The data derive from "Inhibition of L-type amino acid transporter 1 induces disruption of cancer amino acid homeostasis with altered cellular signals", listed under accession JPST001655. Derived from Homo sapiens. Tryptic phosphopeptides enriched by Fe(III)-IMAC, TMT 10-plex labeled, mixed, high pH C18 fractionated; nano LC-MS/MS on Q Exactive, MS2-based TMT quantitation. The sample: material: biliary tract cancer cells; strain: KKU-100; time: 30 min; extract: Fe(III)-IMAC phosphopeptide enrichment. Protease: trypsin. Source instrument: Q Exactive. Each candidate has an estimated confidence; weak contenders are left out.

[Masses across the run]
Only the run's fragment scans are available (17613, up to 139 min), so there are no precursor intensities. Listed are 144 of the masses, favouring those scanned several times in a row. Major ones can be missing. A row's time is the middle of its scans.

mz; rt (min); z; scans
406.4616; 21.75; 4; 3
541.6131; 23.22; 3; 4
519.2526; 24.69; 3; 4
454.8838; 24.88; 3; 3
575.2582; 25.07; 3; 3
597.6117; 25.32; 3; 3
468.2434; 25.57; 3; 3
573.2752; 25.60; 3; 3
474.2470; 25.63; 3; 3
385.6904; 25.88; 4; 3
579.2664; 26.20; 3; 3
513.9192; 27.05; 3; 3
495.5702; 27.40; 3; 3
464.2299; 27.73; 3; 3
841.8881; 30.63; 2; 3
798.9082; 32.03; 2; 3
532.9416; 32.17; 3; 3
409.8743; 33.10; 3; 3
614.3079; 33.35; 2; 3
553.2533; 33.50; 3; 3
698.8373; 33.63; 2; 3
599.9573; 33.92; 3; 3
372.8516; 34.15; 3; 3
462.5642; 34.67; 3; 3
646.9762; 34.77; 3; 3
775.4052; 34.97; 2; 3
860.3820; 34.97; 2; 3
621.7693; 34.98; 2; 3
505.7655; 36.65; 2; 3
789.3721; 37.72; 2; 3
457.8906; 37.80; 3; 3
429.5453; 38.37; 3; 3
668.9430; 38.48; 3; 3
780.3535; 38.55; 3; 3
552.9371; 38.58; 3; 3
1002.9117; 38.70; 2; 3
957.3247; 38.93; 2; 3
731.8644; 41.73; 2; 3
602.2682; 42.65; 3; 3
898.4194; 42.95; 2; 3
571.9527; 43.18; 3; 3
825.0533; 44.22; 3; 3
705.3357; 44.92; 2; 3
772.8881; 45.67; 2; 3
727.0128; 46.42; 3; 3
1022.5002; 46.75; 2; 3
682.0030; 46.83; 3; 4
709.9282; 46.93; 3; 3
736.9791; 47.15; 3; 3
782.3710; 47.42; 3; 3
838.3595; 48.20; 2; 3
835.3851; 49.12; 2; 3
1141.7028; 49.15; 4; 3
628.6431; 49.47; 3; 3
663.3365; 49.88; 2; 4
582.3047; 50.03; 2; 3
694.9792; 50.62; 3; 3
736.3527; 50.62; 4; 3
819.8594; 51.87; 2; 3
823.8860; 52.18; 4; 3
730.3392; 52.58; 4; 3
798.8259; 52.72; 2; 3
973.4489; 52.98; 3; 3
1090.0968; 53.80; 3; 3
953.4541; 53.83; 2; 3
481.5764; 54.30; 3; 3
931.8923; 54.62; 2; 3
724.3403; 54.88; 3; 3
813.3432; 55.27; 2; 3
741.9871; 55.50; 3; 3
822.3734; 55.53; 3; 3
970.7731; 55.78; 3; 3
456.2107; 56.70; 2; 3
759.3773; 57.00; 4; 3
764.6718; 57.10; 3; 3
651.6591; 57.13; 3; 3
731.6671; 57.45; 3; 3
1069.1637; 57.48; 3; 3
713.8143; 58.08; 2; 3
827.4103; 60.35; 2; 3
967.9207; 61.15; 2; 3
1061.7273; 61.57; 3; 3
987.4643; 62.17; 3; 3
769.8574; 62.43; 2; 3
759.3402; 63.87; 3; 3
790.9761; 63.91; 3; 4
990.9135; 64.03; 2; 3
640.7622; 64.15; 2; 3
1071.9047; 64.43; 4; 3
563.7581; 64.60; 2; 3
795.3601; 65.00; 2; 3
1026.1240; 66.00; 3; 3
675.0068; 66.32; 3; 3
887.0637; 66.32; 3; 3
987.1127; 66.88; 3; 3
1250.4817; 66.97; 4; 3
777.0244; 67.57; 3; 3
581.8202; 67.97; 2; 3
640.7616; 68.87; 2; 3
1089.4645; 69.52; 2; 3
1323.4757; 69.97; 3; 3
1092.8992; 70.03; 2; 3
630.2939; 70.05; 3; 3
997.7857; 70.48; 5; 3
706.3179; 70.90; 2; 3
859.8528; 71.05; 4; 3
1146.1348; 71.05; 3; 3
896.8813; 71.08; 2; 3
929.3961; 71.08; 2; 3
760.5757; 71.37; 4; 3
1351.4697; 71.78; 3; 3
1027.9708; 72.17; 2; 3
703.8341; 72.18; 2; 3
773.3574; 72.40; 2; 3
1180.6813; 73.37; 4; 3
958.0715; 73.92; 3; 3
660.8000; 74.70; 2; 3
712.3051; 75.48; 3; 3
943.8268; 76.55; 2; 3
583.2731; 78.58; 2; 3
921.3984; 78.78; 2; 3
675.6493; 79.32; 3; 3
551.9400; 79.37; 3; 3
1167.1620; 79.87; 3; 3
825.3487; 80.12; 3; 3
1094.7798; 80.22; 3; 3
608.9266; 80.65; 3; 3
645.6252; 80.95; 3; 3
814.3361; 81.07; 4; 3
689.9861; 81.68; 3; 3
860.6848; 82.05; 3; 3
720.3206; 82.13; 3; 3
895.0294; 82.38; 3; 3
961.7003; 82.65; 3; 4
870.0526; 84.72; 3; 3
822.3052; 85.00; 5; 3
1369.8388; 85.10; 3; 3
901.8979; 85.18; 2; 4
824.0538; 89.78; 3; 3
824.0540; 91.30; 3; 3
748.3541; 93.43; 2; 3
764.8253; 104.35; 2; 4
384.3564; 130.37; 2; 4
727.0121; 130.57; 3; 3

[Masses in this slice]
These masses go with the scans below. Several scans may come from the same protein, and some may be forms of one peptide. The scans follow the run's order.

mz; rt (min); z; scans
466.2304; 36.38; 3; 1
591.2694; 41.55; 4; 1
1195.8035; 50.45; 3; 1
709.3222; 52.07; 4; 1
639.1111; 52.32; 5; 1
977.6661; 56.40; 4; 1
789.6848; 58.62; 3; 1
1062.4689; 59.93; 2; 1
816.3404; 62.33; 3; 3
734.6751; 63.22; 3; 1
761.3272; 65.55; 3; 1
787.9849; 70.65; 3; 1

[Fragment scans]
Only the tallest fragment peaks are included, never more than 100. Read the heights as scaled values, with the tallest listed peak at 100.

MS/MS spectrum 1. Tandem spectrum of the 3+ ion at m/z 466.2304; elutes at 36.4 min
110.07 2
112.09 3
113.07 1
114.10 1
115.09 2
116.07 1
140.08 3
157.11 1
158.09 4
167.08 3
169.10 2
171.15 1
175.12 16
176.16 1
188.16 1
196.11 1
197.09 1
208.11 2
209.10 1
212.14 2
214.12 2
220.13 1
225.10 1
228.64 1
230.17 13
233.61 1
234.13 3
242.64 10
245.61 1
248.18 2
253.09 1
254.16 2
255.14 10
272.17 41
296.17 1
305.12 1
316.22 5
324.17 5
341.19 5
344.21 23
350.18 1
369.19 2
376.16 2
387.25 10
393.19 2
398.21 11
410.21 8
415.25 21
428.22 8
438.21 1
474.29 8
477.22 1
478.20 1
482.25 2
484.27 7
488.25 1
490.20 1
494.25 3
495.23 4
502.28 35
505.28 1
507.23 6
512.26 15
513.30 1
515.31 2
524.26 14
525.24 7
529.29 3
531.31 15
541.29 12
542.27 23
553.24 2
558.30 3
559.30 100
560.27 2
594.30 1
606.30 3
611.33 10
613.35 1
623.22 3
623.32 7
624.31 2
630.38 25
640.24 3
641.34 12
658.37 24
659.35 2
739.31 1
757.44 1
Interpreted peaks: y1 +R (175.12) | y2 +P (272.17) | y5 +NSS[Phospho] (640.24) | y6 +V (739.31) | b1 +[TMT6plex]-N (344.21) | b2 +A (415.25) | b3 +S (502.28) | b4 +G (559.30) | b5 +V (658.37) | b6 +V (757.44) | y1-H2O (157.11) | y1-NH3 (158.09) | y2-H2O (254.16) | y2-NH3 (255.14) | y3-H3PO4 (341.19) | y4-H3PO4 (428.22) | y5-NH3 (623.22) | b3-H2O (484.27) | b4-H2O (541.29) | a1 (316.22) | a2 (387.25) | a3 (474.29) | a4 (531.31) | a5 (630.38) | int(VN) (214.12) | imm R-NH3 (112.09) | intact tag (230.17)
Peptide: [TMT6plex]-NASGVVNSS[Phospho]PR [0.98]
Protein: Macoilin (MACO1, Q8N5G2)

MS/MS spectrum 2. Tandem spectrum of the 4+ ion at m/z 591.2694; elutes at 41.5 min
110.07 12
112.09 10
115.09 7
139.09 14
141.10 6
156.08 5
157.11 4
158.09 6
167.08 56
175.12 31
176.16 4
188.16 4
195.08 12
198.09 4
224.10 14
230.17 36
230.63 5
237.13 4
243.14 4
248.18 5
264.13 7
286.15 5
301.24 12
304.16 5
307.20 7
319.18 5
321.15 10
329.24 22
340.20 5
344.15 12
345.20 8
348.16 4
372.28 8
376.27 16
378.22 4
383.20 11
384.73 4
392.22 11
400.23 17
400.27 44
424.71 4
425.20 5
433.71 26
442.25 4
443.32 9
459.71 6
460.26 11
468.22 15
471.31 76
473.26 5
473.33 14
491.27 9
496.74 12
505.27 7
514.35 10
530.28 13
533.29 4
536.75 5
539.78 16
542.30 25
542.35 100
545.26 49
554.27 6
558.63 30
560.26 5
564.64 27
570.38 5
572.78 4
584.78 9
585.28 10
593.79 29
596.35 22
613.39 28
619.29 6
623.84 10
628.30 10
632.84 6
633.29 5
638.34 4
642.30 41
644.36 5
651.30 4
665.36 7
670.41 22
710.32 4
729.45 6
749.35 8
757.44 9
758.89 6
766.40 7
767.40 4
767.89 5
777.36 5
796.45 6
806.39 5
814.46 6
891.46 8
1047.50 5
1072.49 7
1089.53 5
Interpreted peaks: y1 +R (175.12) | y2 +E (304.16) | y3 +R (460.26) | y3^2 (230.63) | y7^2 (433.71) | b1 +[TMT6plex]-V (329.24) | b2 +A (400.27) | b3 +A (471.31) | b4 +A (542.35) | b5 +A (613.39) | b6 +G (670.41) | b7 +S (757.44) | b8 +G (814.46) | y1-H2O (157.11) | y1-NH3 (158.09) | y2-H2O (286.15) | y3-H2O (442.25) | y5-NH3^2 (348.16) | y7-H2O^2 (424.71) | y7-NH3^2 (425.20) | y8-H3PO4^2 (468.22) | y9-H3PO4^2 (496.74) | y10-H3PO4 (1089.53) | y10-H3PO4^2 (545.26) | y11-H3PO4^2 (593.79) | b8-H2O (796.45) | a1 (301.24) | a2 (372.28) | a3 (443.32) | a4 (514.35) | a7 (729.45) | imm H (110.07) | imm R-NH3 (112.09) | intact tag (230.17)
Peptide: [TMT6plex]-VAAAAGSGPS[Phospho]PPGS[Phospho]PGHDRER [0.99]
Protein: Phosphatidylinositol 4-kinase type 2-alpha (PI4K2A, Q9BTU6)

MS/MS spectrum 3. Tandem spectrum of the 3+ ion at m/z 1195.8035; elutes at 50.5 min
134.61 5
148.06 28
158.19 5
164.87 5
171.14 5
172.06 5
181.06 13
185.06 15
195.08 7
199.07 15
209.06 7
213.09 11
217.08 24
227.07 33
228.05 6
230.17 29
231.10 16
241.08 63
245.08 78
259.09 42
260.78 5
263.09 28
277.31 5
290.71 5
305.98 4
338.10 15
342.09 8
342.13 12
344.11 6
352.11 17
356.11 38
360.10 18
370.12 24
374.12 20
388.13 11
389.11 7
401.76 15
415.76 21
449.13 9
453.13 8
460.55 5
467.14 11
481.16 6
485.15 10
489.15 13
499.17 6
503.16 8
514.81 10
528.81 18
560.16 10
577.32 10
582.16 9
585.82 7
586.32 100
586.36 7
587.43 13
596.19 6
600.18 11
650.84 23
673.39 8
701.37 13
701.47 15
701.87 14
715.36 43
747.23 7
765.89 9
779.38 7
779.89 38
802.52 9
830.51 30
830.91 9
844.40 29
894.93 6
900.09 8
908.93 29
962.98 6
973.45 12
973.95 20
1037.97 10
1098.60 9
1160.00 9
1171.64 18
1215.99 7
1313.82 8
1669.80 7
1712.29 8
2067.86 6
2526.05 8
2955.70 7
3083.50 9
Interpreted peaks: y1 +E (148.06) | y2 +D (263.09) | b1 +[TMT6plex]-K[TMT6plex] (587.43) | b2 +N (701.47) | b3 +E (830.51) | b3^2 (415.76) | b5^2 +PE (528.81) | b6 +D (1171.64) | b6^2 (586.32) | b7^2 +E (650.84) | b8^2 +E (715.36) | b9^2 +E (779.89) | b10^2 +E (844.40) | b11^2 +E (908.93) | b12^2 +E (973.45) | b13^2 +E (1037.97) | b15^2 +ED (1160.00) | y2-H2O (245.08) | y3-H2O (374.12) | y4-H2O (489.15) | y6-H2O (747.23) | b6-H2O^2 (577.32) | b10-H2O (1669.80) | a3 (802.52) | int(EE-CO) (231.10) | int(EE-H2O) (241.08) | int(EE) (259.09) | int(DED-H2O) (342.09) | int(PED) (342.13) | int(DED) (360.10) | int(EEE-H2O) (370.12) | int(EEE) (388.13) | int(EDEE) (503.16) | intact tag (230.17) | b12^2 iso1 (973.95)
Peptide: [TMT6plex]-K[TMT6plex]NEPEDEEEEEEEEDEDEEEEDEDE [0.99]
Protein: High mobility group protein B2 (HMGB2, P26583)

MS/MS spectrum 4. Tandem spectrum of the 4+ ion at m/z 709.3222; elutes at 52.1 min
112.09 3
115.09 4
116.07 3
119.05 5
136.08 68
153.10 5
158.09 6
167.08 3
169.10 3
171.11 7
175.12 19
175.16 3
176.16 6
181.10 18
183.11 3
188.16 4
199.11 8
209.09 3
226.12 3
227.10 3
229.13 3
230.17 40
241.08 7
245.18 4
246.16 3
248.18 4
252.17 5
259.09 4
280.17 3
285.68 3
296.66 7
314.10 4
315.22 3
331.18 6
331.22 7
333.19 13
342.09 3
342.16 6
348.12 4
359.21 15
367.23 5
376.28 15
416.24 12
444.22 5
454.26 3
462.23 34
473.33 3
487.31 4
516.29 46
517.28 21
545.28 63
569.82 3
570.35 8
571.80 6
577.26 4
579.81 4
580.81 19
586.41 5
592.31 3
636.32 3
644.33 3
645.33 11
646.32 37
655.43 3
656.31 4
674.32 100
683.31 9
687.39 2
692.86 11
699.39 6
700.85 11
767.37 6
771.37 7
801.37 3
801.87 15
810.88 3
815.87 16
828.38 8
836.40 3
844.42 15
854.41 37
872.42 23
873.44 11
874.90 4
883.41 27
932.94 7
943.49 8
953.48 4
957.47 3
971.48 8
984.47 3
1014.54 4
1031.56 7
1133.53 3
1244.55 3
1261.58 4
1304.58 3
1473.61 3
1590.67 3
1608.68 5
Interpreted peaks: y1 +R (175.12) | y2 +A (246.16) | y3 +S (333.19) | y4 +E (462.23) | y5 +D (577.26) | y7 +PK[TMT6plex] (1031.56) | y7^2 (516.29) | y8^2 +E (580.81) | y9^2 +E (645.33) | y11^2 +DE (767.37) | b1 +[TMT6plex]-E (359.21) | b2 +G (416.24) | b3 +E (545.28) | b4 +E (674.32) | b5 +P (771.37) | b6 +T (872.42) | b7 +V (971.48) | y1-NH3 (158.09) | y2-NH3 (229.13) | y4-H2O (444.22) | y7-NH3 (1014.54) | y8-H2O^2 (571.80) | y9-H2O^2 (636.32) | y10-H2O^2 (700.85) | y12-H3PO4^2 (801.87) | y13-H3PO4^2 (883.41) | y14-H3PO4^2 (932.94) | b4-H2O (656.31) | b6-H2O (854.41) | b7-H2O (953.48) | a1 (331.22) | a3 (517.28) | a4 (646.32) | a6 (844.42) | a7 (943.49) | int(PT-CO) (171.11) | int(PT-H2O) (181.10) | int(PT) (199.11) | int(EP-H2O) (209.09) | int(EP) (227.10) | int(EE-H2O) (241.08) | int(EE) (259.09) | int(PK[TMT6plex]D) (570.35) | int(EPK[TMT6plex]D) (699.39) | imm R-NH3 (112.09) | imm Y (136.08) | intact tag (230.17)
Peptide: [TMT6plex]-EGEEPTVYS[Phospho]DEEEPK[TMT6plex]DESAR [0.99]
Protein: Membrane-associated progesterone receptor component 1 (PGRMC1, O00264)

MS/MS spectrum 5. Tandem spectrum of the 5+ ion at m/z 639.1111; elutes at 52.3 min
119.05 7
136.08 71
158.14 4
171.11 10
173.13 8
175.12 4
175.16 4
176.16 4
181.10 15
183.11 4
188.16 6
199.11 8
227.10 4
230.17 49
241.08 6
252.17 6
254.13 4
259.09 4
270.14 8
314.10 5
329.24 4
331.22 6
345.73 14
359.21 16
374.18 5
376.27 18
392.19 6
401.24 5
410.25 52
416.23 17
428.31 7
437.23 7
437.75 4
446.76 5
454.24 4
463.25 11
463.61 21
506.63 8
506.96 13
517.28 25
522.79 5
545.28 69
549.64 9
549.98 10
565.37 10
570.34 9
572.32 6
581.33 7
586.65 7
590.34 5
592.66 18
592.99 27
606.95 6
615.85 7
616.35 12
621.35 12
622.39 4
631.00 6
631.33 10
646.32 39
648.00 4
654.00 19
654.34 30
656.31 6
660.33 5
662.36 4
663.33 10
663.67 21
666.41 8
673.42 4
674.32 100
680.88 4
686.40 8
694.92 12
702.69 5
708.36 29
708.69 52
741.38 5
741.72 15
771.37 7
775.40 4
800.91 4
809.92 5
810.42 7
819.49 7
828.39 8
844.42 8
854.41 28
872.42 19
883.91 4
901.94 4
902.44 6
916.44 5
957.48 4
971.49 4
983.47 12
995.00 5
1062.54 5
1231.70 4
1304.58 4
Compared with scan 4, this peptide measures about 357.26 Da heavier. The peaks in common include that scan's b1, b2, b3, b4, b5, b6 and b7. Moved by the same mass, divided by the ion's charge: that scan's y4 to 819.49 (y5 here), y7^2 to 694.92 (y8^2 here).
Interpreted peaks: y1 +K[TMT6plex] (376.27) | y4^2 +SAR (345.73) | y5 +E (819.49) | y5^2 (410.25) | y8^2 +PK[TMT6plex]D (694.92) | y8^3 (463.61) | y9^3 +E (506.63) | y10^3 +E (549.64) | y11^3 +E (592.66) | y12^3 +D (631.00) | b1 +[TMT6plex]-E (359.21) | b2 +G (416.23) | b3 +E (545.28) | b4 +E (674.32) | b5 +P (771.37) | b6 +T (872.42) | b7 +V (971.49) | y4-NH3 (673.42) | y5-H2O^2 (401.24) | y8-NH3^2 (686.40) | b4-H2O (656.31) | b6-H2O (854.41) | a1 (331.22) | a3 (517.28) | a4 (646.32) | a6 (844.42) | int(PT-CO) (171.11) | int(PT-H2O) (181.10) | int(PT) (199.11) | int(EP) (227.10) | int(EE-H2O) (241.08) | int(EE) (259.09) | int(PK[TMT6plex]D) (570.34) | imm Y (136.08) | intact tag (230.17) | y9^3 iso1 (506.96) | y10^3 iso1 (549.98) | y11^3 iso1 (592.99) | y12^3 iso1 (631.33)
Peptide: [TMT6plex]-EGEEPTVYS[Phospho]DEEEPK[TMT6plex]DESARK[TMT6plex] [0.75]; else [TMT6plex]-EGEEPTVY[Phospho]SDEEEPK[TMT6plex]DESARK[TMT6plex] [0.20]
These differ only in where the modification sits.
Protein: Membrane-associated progesterone receptor component 1 (PGRMC1, O00264)

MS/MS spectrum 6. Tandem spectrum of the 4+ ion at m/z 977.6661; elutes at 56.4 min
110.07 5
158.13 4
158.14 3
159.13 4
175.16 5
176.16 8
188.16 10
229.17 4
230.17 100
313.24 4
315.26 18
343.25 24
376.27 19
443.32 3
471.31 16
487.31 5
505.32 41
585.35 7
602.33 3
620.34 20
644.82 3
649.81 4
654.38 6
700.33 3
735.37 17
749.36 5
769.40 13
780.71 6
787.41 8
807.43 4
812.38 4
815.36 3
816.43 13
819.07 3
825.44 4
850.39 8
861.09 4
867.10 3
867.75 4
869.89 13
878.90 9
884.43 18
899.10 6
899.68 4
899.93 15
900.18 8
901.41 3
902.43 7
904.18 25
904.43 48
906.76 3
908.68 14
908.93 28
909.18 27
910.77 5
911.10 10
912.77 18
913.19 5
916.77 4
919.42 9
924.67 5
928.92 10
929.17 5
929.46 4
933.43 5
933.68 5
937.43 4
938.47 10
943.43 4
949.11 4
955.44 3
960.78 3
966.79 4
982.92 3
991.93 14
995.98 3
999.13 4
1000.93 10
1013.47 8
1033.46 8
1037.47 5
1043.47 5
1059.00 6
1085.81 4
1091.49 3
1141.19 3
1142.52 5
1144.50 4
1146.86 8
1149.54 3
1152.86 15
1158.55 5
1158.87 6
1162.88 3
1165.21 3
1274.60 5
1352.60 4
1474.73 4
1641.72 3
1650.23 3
Interpreted peaks: nothing assigned
Peptide: no reliable match

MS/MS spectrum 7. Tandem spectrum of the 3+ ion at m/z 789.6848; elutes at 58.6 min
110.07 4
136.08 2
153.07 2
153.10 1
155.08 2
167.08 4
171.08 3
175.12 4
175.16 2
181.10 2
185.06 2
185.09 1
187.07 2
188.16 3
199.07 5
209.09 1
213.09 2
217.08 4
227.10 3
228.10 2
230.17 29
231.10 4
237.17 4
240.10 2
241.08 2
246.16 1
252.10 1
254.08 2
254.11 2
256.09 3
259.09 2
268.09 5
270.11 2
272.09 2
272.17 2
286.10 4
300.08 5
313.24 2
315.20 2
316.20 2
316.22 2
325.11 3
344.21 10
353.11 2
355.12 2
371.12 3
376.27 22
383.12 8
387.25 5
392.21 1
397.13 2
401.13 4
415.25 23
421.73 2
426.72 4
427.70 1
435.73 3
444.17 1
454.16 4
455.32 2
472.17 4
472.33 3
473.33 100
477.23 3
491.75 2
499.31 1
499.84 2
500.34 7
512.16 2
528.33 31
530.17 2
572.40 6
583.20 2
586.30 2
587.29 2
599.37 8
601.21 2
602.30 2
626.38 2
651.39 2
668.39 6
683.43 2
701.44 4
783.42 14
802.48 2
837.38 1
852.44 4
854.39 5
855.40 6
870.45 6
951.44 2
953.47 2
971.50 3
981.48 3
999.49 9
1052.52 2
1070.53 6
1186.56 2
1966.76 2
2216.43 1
Interpreted peaks: y1 +K[TMT6plex] (376.27) | y2 +P (473.33) | y2^2 (237.17) | y3 +V (572.40) | y4 +E (701.44) | y5 +T (802.48) | b1 +[TMT6plex]-N (344.21) | b2 +A (415.25) | b3 +I (528.33) | b4 +A (599.37) | y2-H2O (455.32) | y4-H2O (683.43) | b5-H3PO4 (668.39) | b6-H3PO4 (783.42) | b7-H3PO4 (870.45) | b8-H3PO4 (999.49) | b9-H3PO4 (1070.53) | a1 (316.22) | a2 (387.25) | a3 (500.34) | int(AD) (187.07) | int(SE-H2O) (199.07) | int(TE-H2O) (213.09) | int(SE) (217.08) | int(TE) (231.10) | intact tag (230.17)
Peptide: [TMT6plex]-NAIAS[Phospho]DSEADS[Phospho]DTEVPK[TMT6plex] [0.95]
Protein: RNA polymerase-associated protein LEO1 (LEO1, Q8WVC0)

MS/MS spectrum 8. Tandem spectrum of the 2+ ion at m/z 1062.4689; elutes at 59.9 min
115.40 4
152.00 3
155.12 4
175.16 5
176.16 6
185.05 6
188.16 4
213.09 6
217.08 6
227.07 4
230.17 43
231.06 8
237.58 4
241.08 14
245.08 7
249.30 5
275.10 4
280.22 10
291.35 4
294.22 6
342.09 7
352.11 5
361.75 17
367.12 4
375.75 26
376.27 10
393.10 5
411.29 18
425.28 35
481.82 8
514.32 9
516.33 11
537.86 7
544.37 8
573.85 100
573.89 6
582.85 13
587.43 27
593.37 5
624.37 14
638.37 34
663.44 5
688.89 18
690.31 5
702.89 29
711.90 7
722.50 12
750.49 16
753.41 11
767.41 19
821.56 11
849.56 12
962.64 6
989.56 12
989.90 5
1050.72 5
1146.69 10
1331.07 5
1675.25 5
Interpreted peaks: b1 +[TMT6plex]-K[TMT6plex] (587.43) | b2 +Y (750.49) | b3 +V (849.56) | b4 +I (962.64) | y2-H2O (231.06) | b6-H3PO4 (1146.69) | b6-H3PO4^2 (573.85) | b7-H3PO4^2 (638.37) | b8-H3PO4^2 (702.89) | b9-H3PO4^2 (767.41) | a2 (722.50) | a3 (821.56) | intact tag (230.17)
Peptide: [TMT6plex]-K[TMT6plex]YVIS[Phospho]DEEEEDDD [0.99]
Protein: RNA polymerase-associated protein LEO1 (LEO1, Q8WVC0)

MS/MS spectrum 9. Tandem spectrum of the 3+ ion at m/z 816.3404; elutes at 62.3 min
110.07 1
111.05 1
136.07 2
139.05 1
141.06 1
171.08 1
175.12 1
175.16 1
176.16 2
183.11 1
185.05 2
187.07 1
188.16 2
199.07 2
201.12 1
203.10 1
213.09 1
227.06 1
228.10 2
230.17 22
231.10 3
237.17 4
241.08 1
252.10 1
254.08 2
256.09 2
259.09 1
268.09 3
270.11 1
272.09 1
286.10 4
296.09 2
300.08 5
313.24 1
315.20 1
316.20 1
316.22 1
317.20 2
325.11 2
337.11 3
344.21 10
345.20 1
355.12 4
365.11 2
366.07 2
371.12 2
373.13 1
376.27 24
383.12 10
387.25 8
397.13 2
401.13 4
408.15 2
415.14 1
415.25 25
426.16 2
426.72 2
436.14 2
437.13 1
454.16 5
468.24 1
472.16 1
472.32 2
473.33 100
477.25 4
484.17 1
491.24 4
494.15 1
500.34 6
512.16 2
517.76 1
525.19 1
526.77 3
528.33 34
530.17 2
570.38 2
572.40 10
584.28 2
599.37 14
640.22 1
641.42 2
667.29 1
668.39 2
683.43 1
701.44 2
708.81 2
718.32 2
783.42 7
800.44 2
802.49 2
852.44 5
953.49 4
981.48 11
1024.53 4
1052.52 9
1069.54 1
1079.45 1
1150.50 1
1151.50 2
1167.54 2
Against scan 7, this peptide measures about 79.97 Da heavier. Recurring here: scan 7's b3, b4, y1, y2, y2^2, y3, y4 and y5.
Interpreted peaks: y1 +K[TMT6plex] (376.27) | y2 +P (473.33) | y2^2 (237.17) | y3 +V (572.40) | y4 +E (701.44) | y5 +T (802.49) | b1 +[TMT6plex]-N (344.21) | b2 +A (415.25) | b3 +I (528.33) | b4 +A (599.37) | y4-H2O (683.43) | b5-H3PO4 (668.39) | b6-H3PO4 (783.42) | b8-H3PO4 (1079.45) | b9-H3PO4 (1150.50) | a1 (316.22) | a2 (387.25) | a3 (500.34) | int(AD) (187.07) | int(TE-CO) (203.10) | int(TE-H2O) (213.09) | int(TE) (231.10) | intact tag (230.17) | b9-H3PO4 iso1 (1151.50)
Peptide: [TMT6plex]-NAIAS[Phospho]DS[Phospho]EADS[Phospho]DTEVPK[TMT6plex] [0.90]
Protein: RNA polymerase-associated protein LEO1 (LEO1, Q8WVC0)

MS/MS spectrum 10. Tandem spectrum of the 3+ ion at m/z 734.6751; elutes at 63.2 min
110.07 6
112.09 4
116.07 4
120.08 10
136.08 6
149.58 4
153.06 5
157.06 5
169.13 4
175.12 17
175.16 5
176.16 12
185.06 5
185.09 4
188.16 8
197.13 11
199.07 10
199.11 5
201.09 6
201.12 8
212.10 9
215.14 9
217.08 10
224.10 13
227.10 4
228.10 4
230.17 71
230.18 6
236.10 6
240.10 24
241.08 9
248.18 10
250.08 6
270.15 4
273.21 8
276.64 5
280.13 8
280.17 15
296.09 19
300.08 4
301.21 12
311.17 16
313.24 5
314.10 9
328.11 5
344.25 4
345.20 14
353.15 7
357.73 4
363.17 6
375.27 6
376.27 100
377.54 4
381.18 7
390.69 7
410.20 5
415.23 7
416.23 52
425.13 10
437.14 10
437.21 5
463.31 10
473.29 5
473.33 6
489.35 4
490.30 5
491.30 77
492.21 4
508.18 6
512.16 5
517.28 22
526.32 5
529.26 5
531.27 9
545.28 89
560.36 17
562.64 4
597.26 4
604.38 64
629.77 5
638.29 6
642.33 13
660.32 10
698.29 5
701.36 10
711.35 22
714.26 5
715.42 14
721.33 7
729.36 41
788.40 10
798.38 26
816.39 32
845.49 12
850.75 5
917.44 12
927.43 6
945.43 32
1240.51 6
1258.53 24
Interpreted peaks: y1 +K[TMT6plex] (376.27) | y2 +D (491.30) | y3 +I (604.38) | b1 +[TMT6plex]-A (301.21) | b2 +D (416.23) | b3 +E (545.28) | b4 +P (642.33) | b5 +S (729.36) | b6 +S (816.39) | b7 +E (945.43) | y2-H2O (473.29) | y4-H2O (715.42) | b5-H2O (711.35) | b6-H2O (798.38) | b7-H2O (927.43) | b10-H3PO4 (1258.53) | a1 (273.21) | a3 (517.28) | a5 (701.36) | a6 (788.40) | a7 (917.44) | int(PS) (185.09) | int(SE-H2O) (199.07) | int(EP-CO) (199.11) | int(SE) (217.08) | int(EP) (227.10) | intact tag (230.17)
Peptide: [TMT6plex]-ADEPSSEES[Phospho]DLEIDK[TMT6plex] [0.99]
Protein: Hsc70-interacting protein (ST13, P50502) (or a close relative)

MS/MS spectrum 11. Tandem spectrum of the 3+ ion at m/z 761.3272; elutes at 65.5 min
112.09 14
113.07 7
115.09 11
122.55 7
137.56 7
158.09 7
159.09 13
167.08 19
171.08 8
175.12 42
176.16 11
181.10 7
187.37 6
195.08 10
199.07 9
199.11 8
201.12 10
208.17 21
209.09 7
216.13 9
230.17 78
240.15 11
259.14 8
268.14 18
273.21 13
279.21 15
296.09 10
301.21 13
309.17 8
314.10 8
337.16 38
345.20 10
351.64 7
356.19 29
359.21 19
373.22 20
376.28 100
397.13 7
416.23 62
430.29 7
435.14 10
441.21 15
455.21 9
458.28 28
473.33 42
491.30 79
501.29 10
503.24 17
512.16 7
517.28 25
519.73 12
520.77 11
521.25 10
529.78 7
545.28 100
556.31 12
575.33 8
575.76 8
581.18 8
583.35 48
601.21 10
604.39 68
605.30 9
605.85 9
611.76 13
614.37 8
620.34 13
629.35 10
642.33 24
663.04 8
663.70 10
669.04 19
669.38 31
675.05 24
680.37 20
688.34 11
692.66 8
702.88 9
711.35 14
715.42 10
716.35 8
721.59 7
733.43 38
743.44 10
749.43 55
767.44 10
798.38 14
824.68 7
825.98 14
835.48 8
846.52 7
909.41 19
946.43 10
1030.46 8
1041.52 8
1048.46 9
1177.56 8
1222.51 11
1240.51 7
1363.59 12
Compared with scan 10, this peptide measures about 79.96 Da heavier. The peaks in common include scan 10's b1, b2, b3, b4, y1, y2 and y3.
Interpreted peaks: y1 +K[TMT6plex] (376.28) | y2 +D (491.30) | y3 +I (604.39) | y4 +E (733.43) | b1 +[TMT6plex]-A (301.21) | b2 +D (416.23) | b3 +E (545.28) | b4 +P (642.33) | y4-H2O (715.42) | y10-H3PO4^2 (688.34) | b5-H3PO4 (711.35) | b6-H3PO4 (798.38) | a1 (273.21) | a3 (517.28) | intact tag (230.17)
Peptide: [TMT6plex]-ADEPS[Phospho]SEES[Phospho]DLEIDK[TMT6plex] [0.60]; else [TMT6plex]-ADEPSS[Phospho]EES[Phospho]DLEIDK[TMT6plex] [0.30]; else [TMT6plex]-ADEPS[Phospho]S[Phospho]EESDLEIDK[TMT6plex] [0.05]
These differ only in where the modification sits.
Protein: Hsc70-interacting protein (ST13, P50502) (or a close relative)

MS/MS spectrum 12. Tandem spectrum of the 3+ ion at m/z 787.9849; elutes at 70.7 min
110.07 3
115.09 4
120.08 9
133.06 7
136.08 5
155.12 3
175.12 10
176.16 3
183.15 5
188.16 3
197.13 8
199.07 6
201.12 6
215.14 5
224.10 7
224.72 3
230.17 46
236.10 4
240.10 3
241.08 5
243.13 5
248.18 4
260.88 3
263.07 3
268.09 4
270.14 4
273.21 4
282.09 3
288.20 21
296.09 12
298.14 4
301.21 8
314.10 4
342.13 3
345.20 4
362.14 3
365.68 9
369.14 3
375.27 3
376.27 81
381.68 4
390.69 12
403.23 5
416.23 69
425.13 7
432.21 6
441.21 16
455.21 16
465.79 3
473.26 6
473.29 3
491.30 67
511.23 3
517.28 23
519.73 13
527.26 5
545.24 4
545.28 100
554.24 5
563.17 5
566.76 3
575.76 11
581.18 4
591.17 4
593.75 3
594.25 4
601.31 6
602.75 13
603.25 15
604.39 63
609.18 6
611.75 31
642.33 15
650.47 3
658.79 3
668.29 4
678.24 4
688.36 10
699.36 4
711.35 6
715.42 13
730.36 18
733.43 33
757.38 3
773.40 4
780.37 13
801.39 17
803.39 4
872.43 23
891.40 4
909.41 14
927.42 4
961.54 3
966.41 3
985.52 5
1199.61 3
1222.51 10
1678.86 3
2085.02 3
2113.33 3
Relative to scan 10, this peptide measures about 159.93 Da heavier. Shared peaks include scan 10's b1, b2, b3, b4, y1, y2 and y3.
Interpreted peaks: y1 +K[TMT6plex] (376.27) | y2 +D (491.30) | y3 +I (604.39) | y4 +E (733.43) | y6 +DL (961.54) | b1 +[TMT6plex]-A (301.21) | b2 +D (416.23) | b3 +E (545.28) | b4 +P (642.33) | y2-H2O (473.29) | y4-H2O (715.42) | b3-H2O (527.26) | b5-H3PO4 (711.35) | a1 (273.21) | a3 (517.28) | int(LE-CO) (215.14) | int(LE) (243.13) | int(DEP) (342.13) | intact tag (230.17)
Peptide: [TMT6plex]-ADEPS[Phospho]S[Phospho]EES[Phospho]DLEIDK[TMT6plex] [0.80]
Protein: Hsc70-interacting protein (ST13, P50502) (or a close relative), if the peptide is right

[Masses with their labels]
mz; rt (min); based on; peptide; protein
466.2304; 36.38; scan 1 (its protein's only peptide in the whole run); [TMT6plex]-NASGVVNSS[Phospho]PR; MACO1 (rests on one peptide)
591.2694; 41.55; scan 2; [TMT6plex]-VAAAAGSGPS[Phospho]PPGS[Phospho]PGHDRER; PI4K2A
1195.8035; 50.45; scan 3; [TMT6plex]-K[TMT6plex]NEPEDEEEEEEEEDEDEEEEDEDE; HMGB2
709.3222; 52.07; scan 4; [TMT6plex]-EGEEPTVYS[Phospho]DEEEPK[TMT6plex]DESAR; PGRMC1
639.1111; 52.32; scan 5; [TMT6plex]-EGEEPTVYS[Phospho]DEEEPK[TMT6plex]DESARK[TMT6plex] (site uncertain); PGRMC1
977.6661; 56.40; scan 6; unassigned; -
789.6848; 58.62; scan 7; [TMT6plex]-NAIAS[Phospho]DSEADS[Phospho]DTEVPK[TMT6plex]; LEO1
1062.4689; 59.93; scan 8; [TMT6plex]-K[TMT6plex]YVIS[Phospho]DEEEEDDD; LEO1
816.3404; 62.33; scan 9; [TMT6plex]-NAIAS[Phospho]DS[Phospho]EADS[Phospho]DTEVPK[TMT6plex]; LEO1
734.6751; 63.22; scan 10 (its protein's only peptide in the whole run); [TMT6plex]-ADEPSSEES[Phospho]DLEIDK[TMT6plex]; ST13 (or a close relative) (rests on one peptide)
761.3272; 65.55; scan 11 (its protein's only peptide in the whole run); [TMT6plex]-ADEPS[Phospho]SEES[Phospho]DLEIDK[TMT6plex] (site uncertain); ST13 (or a close relative) (rests on one peptide)
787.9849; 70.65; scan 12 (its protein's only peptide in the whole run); [TMT6plex]-ADEPS[Phospho]S[Phospho]EES[Phospho]DLEIDK[TMT6plex] (uncertain); ST13 (or a close relative), if the peptide is right (rests on one peptide)

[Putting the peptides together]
- Scans 4 and 5: 2 peptides of Membrane-associated progesterone receptor component 1 (PGRMC1, O00264). These scans cover residues 173-193 of its 195 residues.
- Scans 7, 8 and 9: 2 peptides of RNA polymerase-associated protein LEO1 (LEO1, Q8WVC0). These scans cover residues 290-306 and 654-666 of its 666 residues.